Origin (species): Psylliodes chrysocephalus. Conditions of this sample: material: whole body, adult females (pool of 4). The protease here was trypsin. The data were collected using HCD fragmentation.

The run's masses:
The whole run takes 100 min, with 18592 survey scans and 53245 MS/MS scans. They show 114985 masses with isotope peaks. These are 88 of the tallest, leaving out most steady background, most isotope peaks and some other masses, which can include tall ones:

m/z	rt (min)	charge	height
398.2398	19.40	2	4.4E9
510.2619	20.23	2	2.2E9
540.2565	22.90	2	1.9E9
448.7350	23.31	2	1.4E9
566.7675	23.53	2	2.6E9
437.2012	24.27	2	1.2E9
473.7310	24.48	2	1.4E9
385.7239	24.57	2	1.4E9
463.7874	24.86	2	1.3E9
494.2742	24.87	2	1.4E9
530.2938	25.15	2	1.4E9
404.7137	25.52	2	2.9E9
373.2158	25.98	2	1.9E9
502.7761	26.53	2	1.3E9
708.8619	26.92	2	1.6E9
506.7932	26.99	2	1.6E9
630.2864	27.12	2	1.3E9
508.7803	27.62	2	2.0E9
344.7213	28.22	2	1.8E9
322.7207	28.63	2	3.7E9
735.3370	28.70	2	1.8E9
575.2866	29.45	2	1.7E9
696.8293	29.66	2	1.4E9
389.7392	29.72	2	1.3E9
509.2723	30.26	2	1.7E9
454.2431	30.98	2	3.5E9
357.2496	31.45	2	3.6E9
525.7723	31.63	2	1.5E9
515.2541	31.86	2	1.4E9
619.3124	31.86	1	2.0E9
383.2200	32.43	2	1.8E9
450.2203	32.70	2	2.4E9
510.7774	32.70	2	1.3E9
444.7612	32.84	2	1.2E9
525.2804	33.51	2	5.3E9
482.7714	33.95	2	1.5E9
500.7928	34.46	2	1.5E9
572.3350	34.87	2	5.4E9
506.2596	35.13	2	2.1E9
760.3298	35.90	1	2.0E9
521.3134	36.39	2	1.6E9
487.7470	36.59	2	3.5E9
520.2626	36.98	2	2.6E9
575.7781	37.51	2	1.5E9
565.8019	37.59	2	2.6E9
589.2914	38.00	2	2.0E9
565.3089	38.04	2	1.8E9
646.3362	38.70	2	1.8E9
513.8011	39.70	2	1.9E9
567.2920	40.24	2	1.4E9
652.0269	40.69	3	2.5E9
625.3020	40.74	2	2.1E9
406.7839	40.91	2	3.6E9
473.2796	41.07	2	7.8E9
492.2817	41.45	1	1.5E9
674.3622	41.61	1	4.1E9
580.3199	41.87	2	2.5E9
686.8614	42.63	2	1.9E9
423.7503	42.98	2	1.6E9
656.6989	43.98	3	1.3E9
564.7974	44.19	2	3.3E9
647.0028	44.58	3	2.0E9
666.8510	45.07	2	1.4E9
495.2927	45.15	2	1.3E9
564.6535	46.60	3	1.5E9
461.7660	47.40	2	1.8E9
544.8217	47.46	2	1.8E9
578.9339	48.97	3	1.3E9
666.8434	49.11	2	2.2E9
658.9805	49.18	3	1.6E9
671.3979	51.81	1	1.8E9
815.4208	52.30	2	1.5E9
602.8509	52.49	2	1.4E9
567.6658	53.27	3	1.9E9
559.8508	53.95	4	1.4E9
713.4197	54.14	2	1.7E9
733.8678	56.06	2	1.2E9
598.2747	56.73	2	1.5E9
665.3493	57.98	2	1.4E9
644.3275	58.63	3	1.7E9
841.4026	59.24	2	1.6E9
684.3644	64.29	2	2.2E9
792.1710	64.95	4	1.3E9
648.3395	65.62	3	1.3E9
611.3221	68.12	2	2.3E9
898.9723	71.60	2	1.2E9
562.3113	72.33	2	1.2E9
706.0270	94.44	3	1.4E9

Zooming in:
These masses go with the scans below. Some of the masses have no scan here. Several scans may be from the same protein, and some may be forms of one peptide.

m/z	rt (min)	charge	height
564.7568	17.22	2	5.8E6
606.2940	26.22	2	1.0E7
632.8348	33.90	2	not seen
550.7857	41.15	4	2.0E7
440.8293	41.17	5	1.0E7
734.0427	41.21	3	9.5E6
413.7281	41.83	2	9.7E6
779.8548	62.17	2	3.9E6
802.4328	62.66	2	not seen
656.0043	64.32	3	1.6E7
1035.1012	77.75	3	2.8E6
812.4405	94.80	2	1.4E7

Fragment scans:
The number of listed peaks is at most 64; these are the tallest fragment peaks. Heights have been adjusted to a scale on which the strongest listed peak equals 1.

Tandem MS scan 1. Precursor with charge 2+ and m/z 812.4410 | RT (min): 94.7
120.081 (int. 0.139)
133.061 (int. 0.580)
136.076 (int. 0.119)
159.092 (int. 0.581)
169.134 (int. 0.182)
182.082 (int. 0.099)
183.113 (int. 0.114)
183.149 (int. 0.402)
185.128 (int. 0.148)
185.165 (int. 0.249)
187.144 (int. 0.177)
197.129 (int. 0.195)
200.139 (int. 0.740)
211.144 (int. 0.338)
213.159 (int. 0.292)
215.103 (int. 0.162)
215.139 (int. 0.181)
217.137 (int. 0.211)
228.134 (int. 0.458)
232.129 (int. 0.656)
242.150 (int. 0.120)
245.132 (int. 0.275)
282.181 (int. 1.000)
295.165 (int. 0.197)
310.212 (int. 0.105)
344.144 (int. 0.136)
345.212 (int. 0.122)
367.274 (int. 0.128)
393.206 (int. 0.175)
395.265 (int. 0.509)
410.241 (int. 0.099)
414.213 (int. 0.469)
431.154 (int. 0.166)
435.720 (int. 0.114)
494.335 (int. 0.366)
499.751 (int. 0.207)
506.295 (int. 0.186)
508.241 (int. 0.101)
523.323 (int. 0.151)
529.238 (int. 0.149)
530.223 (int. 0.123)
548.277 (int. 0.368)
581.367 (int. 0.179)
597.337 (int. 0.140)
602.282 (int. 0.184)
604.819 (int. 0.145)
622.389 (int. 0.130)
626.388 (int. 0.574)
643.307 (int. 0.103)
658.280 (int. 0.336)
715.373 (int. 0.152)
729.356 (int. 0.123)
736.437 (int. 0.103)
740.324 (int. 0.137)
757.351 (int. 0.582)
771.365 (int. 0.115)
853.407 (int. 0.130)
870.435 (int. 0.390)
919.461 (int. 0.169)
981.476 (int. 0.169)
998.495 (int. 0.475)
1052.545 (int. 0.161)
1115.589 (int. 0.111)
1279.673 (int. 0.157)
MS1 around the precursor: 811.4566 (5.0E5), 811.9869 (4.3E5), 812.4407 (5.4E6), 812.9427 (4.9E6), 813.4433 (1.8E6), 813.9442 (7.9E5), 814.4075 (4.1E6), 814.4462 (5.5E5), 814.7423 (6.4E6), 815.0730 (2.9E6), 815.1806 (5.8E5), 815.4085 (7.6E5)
Labelled peaks:
133.061 y1+
232.129 y2+
345.212 y3+
626.388 y6+
228.134 b2+
414.213 b3+
529.238 b4+
658.280 b5+
757.351 b6+
870.435 b7+
998.495 b8+
1279.673 b11+
215.103 y2-NH3+
740.324 b6-NH3+
853.407 b7-NH3+
981.476 b8-NH3+
200.139 a2+
729.356 a6+
183.149 int PL-CO
185.128 int LA
185.165 int VI-CO
211.144 int PL
213.159 int VI
242.150 int IQ
282.181 int PLA
344.144 int DEV
395.265 int PLAL
410.241 int QPLA
431.154 int WDE
494.335 int PLALV
530.223 int WDEV
159.092 imm W
Candidate peptides:
  NLWDEVIQPLALVN (confidence 0.99)
Source protein: SHSP domain-containing protein (PSYICH_LOCUS5132, A0A9P0GBV1)

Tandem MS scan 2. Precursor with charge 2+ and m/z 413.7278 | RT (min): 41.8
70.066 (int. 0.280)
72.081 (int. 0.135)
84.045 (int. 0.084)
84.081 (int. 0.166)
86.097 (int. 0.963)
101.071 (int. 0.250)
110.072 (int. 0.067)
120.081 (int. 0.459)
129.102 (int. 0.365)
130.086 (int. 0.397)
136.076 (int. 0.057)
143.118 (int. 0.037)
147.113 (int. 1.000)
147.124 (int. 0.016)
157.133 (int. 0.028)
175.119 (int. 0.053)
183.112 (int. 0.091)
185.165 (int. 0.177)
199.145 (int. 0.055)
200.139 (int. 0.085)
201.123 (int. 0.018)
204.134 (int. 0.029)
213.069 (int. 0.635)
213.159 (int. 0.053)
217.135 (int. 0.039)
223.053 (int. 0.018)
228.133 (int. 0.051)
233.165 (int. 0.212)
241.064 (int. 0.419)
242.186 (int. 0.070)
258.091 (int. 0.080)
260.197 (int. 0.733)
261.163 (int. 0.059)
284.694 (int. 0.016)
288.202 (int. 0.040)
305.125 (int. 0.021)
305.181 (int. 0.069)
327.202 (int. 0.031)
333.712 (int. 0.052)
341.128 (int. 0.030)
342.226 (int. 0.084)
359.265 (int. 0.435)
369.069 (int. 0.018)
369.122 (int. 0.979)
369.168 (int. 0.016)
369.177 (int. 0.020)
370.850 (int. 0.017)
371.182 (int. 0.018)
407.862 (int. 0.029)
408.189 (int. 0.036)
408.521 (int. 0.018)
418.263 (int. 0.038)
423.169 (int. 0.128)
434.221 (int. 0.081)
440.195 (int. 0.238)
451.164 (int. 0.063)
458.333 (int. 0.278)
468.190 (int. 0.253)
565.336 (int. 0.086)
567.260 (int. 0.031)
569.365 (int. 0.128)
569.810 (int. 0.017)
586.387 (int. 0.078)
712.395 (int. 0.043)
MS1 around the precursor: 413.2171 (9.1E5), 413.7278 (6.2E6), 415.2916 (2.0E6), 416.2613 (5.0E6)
Labelled peaks:
147.113 y1+
260.197 y2+
359.265 y3+
458.333 y4+
586.387 y5+
342.226 y6++
241.064 b2+
369.122 b3+
468.190 b4+
567.260 b5+
129.102 y1-H2O+
130.086 y1-NH3+
242.186 y2-H2O+
569.365 y5-NH3+
333.712 y6-NH3++
223.053 b2-H2O+
451.164 b4-NH3+
213.069 a2+
341.128 a3+
440.195 a4+
185.165 int VI-CO
199.145 int VV
200.139 int QV-CO
213.159 int VI
228.133 int QV
327.202 int QVV
70.066 imm P
72.081 imm V
84.045 imm Q-NH3
84.081 imm K-NH3
86.097 imm L/I
101.071 imm Q
Candidate peptides:
  C[Pyro-carbamidomethyl]PQVVIK (confidence 0.90)
Source protein: Heterochromatin protein 1 (PSYICH_LOCUS5745, A0A9P0GBQ3)

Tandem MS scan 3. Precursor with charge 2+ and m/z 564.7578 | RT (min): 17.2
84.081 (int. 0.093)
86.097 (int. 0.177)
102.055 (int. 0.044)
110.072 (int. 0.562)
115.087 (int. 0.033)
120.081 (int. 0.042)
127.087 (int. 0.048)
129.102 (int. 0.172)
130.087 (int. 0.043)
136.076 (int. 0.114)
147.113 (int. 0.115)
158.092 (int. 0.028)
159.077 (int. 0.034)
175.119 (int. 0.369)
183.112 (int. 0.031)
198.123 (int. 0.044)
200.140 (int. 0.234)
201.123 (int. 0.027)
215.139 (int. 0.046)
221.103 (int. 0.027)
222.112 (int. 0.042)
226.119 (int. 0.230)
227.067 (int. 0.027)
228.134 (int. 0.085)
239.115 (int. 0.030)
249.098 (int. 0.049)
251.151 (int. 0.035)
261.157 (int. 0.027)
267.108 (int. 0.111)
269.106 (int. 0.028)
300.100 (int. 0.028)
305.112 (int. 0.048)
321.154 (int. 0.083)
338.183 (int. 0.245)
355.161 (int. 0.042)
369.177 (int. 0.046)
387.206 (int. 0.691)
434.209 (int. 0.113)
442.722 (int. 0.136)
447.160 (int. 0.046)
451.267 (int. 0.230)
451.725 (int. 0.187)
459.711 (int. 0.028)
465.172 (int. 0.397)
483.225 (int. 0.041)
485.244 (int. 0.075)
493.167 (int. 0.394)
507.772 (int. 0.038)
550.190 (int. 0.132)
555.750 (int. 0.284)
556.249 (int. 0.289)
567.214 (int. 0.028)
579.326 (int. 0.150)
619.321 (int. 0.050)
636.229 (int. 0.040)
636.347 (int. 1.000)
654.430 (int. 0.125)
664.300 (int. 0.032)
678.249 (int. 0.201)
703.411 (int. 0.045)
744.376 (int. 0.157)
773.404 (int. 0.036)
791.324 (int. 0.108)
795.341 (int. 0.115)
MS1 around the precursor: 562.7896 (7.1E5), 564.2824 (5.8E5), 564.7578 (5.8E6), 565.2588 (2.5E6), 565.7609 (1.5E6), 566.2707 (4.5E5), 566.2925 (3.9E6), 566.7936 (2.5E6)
Labelled peaks:
175.119 y1+
338.183 y2+
451.267 y3+
579.326 y4+
636.347 y5+
773.404 y6+
387.206 y6++
451.725 y7++
227.067 b2+
493.167 b4+
550.190 b5+
678.249 b6+
158.092 y1-NH3+
321.154 y2-NH3+
619.321 y5-NH3+
442.722 y7-H2O++
465.172 a4+
555.750 precursor-H2O++
556.249 precursor-NH3++
239.115 int EH-CO
249.098 int EH-H2O
267.108 int EH
86.097 imm L/I
102.055 imm E
110.072 imm H
136.076 imm Y
Candidate peptides:
  [Gln->pyro-Glu]-QDEHGQIYR (confidence 0.99)
Source protein: SHSP domain-containing protein (PSYICH_LOCUS5132, A0A9P0GBV1)

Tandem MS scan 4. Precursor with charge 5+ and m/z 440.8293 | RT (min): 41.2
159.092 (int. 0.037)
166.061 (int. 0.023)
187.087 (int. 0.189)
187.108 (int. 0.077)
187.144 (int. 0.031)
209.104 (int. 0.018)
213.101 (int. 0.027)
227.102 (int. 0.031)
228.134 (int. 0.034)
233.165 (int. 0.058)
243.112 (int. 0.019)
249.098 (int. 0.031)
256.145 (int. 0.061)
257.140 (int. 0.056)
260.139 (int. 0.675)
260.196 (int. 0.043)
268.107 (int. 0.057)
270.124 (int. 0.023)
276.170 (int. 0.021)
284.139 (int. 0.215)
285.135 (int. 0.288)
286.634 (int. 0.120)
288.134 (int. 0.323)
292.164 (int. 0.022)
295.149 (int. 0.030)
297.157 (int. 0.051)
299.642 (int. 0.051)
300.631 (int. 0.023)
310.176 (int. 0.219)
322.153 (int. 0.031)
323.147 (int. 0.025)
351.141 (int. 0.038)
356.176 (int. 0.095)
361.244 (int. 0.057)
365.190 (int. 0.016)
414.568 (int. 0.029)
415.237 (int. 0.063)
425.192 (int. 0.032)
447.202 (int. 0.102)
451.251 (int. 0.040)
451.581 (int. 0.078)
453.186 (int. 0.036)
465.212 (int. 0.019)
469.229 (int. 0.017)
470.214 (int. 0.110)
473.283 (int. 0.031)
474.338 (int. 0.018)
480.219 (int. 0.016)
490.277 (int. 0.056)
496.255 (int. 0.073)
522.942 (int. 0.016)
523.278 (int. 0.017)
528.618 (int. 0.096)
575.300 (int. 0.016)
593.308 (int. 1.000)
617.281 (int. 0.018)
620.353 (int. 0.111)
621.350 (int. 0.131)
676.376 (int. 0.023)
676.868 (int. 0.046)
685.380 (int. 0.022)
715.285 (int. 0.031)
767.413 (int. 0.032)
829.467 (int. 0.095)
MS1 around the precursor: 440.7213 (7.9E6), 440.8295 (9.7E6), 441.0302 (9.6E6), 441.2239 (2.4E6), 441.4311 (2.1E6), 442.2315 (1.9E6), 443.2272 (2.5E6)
Labelled peaks:
260.196 y2+
361.244 y3+
829.467 y7+
415.237 y7++
621.350 y10++
414.568 y10+++
685.380 y11++
490.277 y12+++
528.618 y13+++
285.135 b2+
356.176 b3+
470.214 b4+
617.281 b5+
480.219 b8++
676.376 y11-H2O++
676.868 y11-NH3++
453.186 b4-NH3+
300.631 b5-NH3++
715.285 b6-NH3+
257.140 a2+
323.147 int HAN
469.229 int PEEI
Candidate peptides:
  FHANFDVQHFKPEEITIK (confidence 0.99)
Source protein: SHSP domain-containing protein (PSYICH_LOCUS5132, A0A9P0GBV1)

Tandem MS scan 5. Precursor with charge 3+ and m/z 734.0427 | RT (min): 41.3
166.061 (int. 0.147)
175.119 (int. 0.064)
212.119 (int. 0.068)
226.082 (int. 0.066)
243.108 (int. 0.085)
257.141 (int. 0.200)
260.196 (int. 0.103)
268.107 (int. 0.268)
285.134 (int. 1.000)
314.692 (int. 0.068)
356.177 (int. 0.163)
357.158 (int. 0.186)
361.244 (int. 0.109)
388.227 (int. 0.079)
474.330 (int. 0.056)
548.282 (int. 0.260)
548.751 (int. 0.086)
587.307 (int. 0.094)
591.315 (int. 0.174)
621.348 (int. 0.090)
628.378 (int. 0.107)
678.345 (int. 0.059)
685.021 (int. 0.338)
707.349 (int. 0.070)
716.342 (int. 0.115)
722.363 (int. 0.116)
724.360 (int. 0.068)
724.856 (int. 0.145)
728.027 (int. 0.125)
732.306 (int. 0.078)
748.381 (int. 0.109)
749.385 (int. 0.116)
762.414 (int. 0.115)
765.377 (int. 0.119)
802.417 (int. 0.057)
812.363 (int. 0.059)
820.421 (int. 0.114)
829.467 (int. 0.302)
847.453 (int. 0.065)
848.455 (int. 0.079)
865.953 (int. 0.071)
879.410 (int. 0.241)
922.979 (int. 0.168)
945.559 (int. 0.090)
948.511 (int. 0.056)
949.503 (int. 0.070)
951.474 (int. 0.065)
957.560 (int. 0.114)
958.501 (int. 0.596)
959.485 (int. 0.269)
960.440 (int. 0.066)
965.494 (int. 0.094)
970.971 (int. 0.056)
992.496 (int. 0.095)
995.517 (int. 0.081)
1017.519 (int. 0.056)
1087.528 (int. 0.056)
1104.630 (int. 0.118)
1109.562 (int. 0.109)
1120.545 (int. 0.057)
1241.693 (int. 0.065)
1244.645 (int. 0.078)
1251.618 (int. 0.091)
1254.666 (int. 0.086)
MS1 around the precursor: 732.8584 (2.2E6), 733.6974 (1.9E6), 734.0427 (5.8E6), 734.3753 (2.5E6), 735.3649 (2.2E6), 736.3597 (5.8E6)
Same neutral mass as scan 4, in a different charge state and at about the same time. Recurring here: that scan's b2+, b3+, y2+, y3+, y7+ and y10++.
Labelled peaks:
260.196 y2+
361.244 y3+
474.330 y4+
829.467 y7+
957.560 y8+
1104.630 y9+
1241.693 y10+
621.348 y10++
865.953 y14++
922.979 y15++
958.501 y16++
685.021 y17+++
285.134 b2+
356.177 b3+
732.306 b6+
548.751 b9++
970.971 b16++
949.503 y16-H2O++
257.141 a2+
Candidate peptides:
  FHANFDVQHFKPEEITIK (confidence 0.99)
Source protein: SHSP domain-containing protein (PSYICH_LOCUS5132, A0A9P0GBV1)

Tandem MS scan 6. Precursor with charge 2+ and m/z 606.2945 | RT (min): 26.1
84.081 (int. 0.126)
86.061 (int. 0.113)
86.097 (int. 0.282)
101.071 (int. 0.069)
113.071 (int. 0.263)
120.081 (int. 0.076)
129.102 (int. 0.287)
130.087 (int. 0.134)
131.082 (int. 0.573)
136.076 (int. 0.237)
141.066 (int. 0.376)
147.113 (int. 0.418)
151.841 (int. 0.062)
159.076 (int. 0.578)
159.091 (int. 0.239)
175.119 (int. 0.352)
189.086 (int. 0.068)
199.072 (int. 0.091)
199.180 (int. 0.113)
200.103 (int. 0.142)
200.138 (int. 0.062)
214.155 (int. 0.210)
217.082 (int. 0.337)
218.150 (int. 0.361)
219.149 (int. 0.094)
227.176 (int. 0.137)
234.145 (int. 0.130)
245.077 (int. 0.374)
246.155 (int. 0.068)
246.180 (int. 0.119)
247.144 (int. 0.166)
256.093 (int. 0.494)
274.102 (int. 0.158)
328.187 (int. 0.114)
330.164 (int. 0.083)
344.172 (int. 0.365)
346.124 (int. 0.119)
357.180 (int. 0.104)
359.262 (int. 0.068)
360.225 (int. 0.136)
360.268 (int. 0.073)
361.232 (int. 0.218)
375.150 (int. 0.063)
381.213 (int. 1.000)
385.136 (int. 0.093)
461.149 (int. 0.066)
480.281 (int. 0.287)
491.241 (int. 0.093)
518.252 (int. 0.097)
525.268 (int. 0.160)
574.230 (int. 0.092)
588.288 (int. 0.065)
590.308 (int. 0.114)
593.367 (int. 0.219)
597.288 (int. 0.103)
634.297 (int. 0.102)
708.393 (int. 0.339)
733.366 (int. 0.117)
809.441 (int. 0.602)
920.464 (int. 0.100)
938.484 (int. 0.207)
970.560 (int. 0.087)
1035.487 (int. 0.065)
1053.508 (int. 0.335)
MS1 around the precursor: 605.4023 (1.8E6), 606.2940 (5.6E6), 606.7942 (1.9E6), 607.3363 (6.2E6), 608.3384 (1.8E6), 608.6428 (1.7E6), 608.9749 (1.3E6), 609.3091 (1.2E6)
Labelled peaks:
147.113 y1+
218.150 y2+
381.213 y3+
480.281 y4+
593.367 y5+
708.393 y6+
809.441 y7+
938.484 y8+
1053.508 y9+
159.076 b2+
274.102 b3+
129.102 y1-H2O+
130.087 y1-NH3+
200.138 y2-H2O+
920.464 y8-H2O+
518.252 y9-H2O++
141.066 b2-H2O+
256.093 b3-H2O+
385.136 b4-H2O+
131.082 a2+
597.288 precursor-H2O++
189.086 int TD-CO
199.072 int TD-H2O
217.082 int TD
245.077 int DE
328.187 int DLV
330.164 int TDL
346.124 int TDE
461.149 int DETD
84.081 imm K-NH3
86.097 imm L/I
136.076 imm Y
Candidate peptides:
  GTDETDLVYAK (confidence 0.99)
Source protein: Heterochromatin protein 1 (PSYICH_LOCUS5745, A0A9P0GBQ3)

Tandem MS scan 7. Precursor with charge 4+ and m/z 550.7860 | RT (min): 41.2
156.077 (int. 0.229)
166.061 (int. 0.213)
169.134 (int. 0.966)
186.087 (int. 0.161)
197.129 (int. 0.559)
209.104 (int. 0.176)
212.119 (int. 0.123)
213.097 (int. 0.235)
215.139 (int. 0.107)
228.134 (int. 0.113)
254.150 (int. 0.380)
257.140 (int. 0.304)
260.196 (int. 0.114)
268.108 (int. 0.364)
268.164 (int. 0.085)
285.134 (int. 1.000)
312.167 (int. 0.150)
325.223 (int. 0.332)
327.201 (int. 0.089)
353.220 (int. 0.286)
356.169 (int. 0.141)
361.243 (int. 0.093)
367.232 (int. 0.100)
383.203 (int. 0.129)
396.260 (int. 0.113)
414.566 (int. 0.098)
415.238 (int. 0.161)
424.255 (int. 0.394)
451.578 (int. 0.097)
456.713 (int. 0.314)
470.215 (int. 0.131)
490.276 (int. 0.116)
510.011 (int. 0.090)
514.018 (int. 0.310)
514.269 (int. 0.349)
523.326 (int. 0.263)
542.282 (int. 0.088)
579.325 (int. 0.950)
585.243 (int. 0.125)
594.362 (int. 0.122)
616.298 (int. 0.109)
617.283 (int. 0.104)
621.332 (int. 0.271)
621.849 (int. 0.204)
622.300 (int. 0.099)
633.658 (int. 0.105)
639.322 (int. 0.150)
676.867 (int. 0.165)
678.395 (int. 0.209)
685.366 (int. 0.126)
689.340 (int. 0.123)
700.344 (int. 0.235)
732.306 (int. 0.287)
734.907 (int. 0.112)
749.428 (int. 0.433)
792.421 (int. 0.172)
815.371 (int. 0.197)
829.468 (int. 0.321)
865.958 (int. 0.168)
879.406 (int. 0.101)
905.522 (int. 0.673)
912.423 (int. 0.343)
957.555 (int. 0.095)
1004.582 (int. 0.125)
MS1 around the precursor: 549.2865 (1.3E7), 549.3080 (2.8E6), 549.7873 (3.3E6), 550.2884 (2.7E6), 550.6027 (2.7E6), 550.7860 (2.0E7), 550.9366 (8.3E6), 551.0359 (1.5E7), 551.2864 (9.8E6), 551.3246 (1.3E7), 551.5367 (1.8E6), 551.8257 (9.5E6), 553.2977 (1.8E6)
The same neutral mass as scan 4, at another charge and at about the same time. Shared peaks include that scan's b5+, y2+, y3+, y7+, y7++, y10+++, y11++ and y12+++.
Labelled peaks:
260.196 y2+
361.243 y3+
829.468 y7+
415.238 y7++
957.555 y8+
414.566 y10+++
685.366 y11++
734.907 y12++
490.276 y12+++
792.421 y13++
865.958 y14++
514.018 y17++++
285.134 b2+
356.169 b3+
470.215 b4+
617.283 b5+
732.306 b6+
676.867 y11-NH3++
257.140 a2+
514.269 y17++++ isotope
Candidate peptides:
  FHANFDVQHFKPEEITIK (confidence 0.99)
Source protein: SHSP domain-containing protein (PSYICH_LOCUS5132, A0A9P0GBV1)

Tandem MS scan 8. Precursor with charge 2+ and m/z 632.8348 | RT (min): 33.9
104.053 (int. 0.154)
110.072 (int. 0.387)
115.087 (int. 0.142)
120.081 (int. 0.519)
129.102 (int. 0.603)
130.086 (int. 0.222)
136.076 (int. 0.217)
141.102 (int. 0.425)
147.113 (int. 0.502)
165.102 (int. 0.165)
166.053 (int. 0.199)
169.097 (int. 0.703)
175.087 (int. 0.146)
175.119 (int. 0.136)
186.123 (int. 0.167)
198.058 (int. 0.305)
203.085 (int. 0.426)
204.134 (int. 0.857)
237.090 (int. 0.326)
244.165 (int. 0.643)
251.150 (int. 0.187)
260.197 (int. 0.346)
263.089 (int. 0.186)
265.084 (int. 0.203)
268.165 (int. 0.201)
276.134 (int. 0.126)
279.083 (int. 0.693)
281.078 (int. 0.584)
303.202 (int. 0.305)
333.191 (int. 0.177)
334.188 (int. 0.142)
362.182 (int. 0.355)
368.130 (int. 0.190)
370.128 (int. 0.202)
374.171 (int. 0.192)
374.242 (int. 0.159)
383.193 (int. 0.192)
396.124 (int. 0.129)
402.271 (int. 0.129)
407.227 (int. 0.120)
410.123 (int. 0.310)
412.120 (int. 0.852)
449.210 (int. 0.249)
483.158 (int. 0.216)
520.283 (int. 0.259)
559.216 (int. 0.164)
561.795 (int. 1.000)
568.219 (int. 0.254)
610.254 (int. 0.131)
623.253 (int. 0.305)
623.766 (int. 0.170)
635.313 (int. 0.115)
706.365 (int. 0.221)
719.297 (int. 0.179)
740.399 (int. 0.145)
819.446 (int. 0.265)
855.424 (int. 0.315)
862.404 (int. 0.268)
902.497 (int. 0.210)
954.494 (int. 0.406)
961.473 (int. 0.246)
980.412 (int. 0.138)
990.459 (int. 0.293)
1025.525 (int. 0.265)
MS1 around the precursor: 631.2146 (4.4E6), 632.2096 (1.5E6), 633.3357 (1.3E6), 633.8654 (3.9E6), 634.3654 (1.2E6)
Labelled peaks:
147.113 y1+
244.165 y2+
407.227 y3+
740.399 y6+
855.424 y7+
954.494 y8+
1025.525 y9+
561.795 y10++
129.102 y1-H2O+
130.086 y1-NH3+
115.087 a2+
268.165 int PAV
383.193 int PAVD
136.076 imm Y
Candidate peptides:
  AAPAVDYVAYPK (confidence 0.99)
Source protein: Uncharacterized protein (PSYICH_LOCUS5905, A0A9P0CVG5)

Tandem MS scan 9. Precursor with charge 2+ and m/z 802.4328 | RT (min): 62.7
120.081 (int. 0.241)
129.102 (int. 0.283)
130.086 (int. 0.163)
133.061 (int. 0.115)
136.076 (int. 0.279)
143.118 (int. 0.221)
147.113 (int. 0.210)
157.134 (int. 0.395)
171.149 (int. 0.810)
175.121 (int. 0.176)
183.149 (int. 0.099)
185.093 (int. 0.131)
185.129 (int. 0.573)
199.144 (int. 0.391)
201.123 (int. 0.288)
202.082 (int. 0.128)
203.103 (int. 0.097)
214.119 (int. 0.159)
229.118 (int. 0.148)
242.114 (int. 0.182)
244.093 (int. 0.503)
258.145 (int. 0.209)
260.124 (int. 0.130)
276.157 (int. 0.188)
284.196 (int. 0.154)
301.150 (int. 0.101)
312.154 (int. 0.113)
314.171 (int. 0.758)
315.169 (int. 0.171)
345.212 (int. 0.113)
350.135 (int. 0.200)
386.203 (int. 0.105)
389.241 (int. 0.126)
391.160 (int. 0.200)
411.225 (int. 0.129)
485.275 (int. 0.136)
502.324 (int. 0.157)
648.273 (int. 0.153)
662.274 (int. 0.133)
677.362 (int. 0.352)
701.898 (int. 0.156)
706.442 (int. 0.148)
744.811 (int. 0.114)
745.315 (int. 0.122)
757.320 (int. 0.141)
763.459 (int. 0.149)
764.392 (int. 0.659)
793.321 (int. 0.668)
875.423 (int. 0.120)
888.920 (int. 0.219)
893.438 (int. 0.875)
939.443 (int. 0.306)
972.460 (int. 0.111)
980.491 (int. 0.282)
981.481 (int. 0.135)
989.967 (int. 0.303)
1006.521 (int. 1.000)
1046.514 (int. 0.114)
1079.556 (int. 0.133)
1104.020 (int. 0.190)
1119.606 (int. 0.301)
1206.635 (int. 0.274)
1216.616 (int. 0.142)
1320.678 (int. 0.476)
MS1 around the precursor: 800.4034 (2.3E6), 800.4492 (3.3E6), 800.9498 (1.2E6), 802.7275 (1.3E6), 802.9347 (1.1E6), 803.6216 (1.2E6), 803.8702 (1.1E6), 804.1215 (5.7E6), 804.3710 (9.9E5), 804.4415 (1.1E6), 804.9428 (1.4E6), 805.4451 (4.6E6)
Labelled peaks:
175.121 y1+
677.362 y5+
764.392 y6+
893.438 y7+
1006.521 y8+
1119.606 y9+
1206.635 y10+
1320.678 y11+
185.129 b2+
284.196 b3+
485.275 b5+
875.423 y7-H2O+
157.134 a2+
301.150 int VNS
315.169 int NSL
136.076 imm Y
Candidate peptides:
  ALVNSLLESPEYLR (confidence 0.90)
Source protein: SHSP domain-containing protein (PSYICH_LOCUS5132, A0A9P0GBV1)

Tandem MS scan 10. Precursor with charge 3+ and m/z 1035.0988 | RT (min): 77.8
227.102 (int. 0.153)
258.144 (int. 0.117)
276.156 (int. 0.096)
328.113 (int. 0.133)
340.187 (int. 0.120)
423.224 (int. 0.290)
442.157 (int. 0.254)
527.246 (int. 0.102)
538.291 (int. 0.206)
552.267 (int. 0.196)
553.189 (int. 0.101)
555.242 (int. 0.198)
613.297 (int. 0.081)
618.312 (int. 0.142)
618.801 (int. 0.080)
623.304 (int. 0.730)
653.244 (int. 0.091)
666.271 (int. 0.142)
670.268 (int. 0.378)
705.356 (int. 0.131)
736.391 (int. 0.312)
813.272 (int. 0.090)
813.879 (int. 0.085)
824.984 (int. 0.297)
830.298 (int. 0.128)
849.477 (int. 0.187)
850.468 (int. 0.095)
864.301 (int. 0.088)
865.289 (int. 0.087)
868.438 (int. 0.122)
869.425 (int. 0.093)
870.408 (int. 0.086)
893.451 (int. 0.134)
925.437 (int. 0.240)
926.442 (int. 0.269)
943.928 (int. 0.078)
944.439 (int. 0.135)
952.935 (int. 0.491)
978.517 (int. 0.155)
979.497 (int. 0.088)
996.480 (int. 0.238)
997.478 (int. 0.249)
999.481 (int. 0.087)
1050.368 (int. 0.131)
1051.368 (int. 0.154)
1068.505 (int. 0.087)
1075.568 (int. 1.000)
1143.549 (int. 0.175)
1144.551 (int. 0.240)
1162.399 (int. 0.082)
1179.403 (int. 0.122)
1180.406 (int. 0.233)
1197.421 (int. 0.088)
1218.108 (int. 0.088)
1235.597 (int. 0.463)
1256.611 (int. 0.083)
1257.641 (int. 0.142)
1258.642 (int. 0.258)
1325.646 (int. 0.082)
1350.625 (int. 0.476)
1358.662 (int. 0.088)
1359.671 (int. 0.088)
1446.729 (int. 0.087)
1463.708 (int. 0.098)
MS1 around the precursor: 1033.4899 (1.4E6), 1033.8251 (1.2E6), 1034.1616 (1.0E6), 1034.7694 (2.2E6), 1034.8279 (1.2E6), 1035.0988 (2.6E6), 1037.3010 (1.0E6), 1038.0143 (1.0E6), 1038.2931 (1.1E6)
Labelled peaks:
276.156 y2+
423.224 y3+
552.267 y4+
623.304 y5+
736.391 y6+
849.477 y7+
978.517 y8+
1075.568 y9+
538.291 y9++
1235.597 y10+
1350.625 y11+
1463.708 y12+
952.935 y16++
258.144 y2-H2O+
943.928 y16-H2O++
864.301 b8-H2O+
865.289 b8-NH3+
1051.368 b9-NH3+
1180.406 b10-NH3+
227.102 int EP
328.113 int PDD
340.187 int PEL
442.157 int PDDN
555.242 int PDDNL
670.268 int PDDNLD
Candidate peptides:
  GYSEDDNTWEPDDNLDC[Carbamidomethyl]PELIAEFEK selected as M+2 (confidence 0.85)
Source protein: Heterochromatin protein 1 (PSYICH_LOCUS5745, A0A9P0GBQ3)

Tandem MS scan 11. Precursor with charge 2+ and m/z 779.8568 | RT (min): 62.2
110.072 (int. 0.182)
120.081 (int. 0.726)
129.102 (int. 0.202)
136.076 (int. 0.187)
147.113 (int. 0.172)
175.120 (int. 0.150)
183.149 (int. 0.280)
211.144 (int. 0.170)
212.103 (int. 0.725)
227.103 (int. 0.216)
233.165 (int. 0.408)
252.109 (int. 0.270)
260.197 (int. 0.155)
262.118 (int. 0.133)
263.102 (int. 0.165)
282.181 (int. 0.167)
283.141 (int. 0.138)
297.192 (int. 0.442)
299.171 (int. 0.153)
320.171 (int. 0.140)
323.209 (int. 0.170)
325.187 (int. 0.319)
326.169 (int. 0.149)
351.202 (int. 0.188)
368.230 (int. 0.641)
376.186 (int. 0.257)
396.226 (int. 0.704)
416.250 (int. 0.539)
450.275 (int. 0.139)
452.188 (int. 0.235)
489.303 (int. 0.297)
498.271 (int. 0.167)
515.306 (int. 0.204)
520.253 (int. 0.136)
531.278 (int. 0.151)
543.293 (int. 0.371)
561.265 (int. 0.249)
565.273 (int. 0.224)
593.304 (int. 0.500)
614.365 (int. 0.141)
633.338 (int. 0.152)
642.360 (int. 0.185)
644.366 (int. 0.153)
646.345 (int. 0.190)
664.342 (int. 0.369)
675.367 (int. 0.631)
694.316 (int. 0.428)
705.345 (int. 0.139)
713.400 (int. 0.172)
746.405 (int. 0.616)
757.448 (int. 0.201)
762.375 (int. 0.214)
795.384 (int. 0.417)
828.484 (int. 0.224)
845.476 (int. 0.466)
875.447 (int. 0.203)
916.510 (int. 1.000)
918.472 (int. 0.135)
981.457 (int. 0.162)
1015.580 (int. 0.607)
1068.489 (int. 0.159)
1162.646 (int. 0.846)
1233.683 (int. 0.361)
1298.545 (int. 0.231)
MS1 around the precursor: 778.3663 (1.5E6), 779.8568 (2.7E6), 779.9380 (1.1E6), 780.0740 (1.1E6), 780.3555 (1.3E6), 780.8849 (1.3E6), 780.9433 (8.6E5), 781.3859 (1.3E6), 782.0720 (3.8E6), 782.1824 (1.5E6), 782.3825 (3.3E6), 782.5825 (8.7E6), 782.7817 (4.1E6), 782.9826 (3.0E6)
Labelled peaks:
175.120 y1+
593.304 y5+
664.342 y6+
795.384 y7+
981.457 y8+
1068.489 y9+
1298.545 y11+
376.186 b3+
233.165 a2+
120.081 imm F
136.076 imm Y
Candidate peptides:
  LFDDSWMAPSYAR (confidence 0.98)
Source protein: SHSP domain-containing protein (PSYICH_LOCUS5132, A0A9P0GBV1)

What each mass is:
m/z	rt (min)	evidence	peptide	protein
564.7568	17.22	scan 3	[Gln->pyro-Glu]-QDEHGQIYR	SHSP domain-containing protein (A0A9P0GBV1)
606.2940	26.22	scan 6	GTDETDLVYAK	Heterochromatin protein 1 (A0A9P0GBQ3)
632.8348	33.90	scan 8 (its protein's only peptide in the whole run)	AAPAVDYVAYPK	Uncharacterized protein (A0A9P0CVG5) (rests on one peptide)
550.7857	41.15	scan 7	FHANFDVQHFKPEEITIK	SHSP domain-containing protein (A0A9P0GBV1)
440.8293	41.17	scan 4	FHANFDVQHFKPEEITIK	SHSP domain-containing protein (A0A9P0GBV1)
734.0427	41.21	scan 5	FHANFDVQHFKPEEITIK	SHSP domain-containing protein (A0A9P0GBV1)
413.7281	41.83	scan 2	C[Pyro-carbamidomethyl]PQVVIK	Heterochromatin protein 1 (A0A9P0GBQ3)
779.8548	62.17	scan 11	LFDDSWMAPSYAR	SHSP domain-containing protein (A0A9P0GBV1)
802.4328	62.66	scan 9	ALVNSLLESPEYLR	SHSP domain-containing protein (A0A9P0GBV1)
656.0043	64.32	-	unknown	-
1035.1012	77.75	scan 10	GYSEDDNTWEPDDNLDC[Carbamidomethyl]PELIAEFEK selected as M+2	Heterochromatin protein 1 (A0A9P0GBQ3)
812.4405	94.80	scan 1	NLWDEVIQPLALVN	SHSP domain-containing protein (A0A9P0GBV1)

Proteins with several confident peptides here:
- Scans 1, 3, 4, 5, 7, 9 and 11: 5 peptides of SHSP domain-containing protein (PSYICH_LOCUS5132, A0A9P0GBV1). These scans cover residues 7-19, 26-49, 69-86 and 103-111 of its 178 residues.
- Scans 2, 6 and 10: 3 peptides of Heterochromatin protein 1 (PSYICH_LOCUS5745, A0A9P0GBQ3). These scans cover residues 40-65, 280-290 and 296-302 of its 316 residues.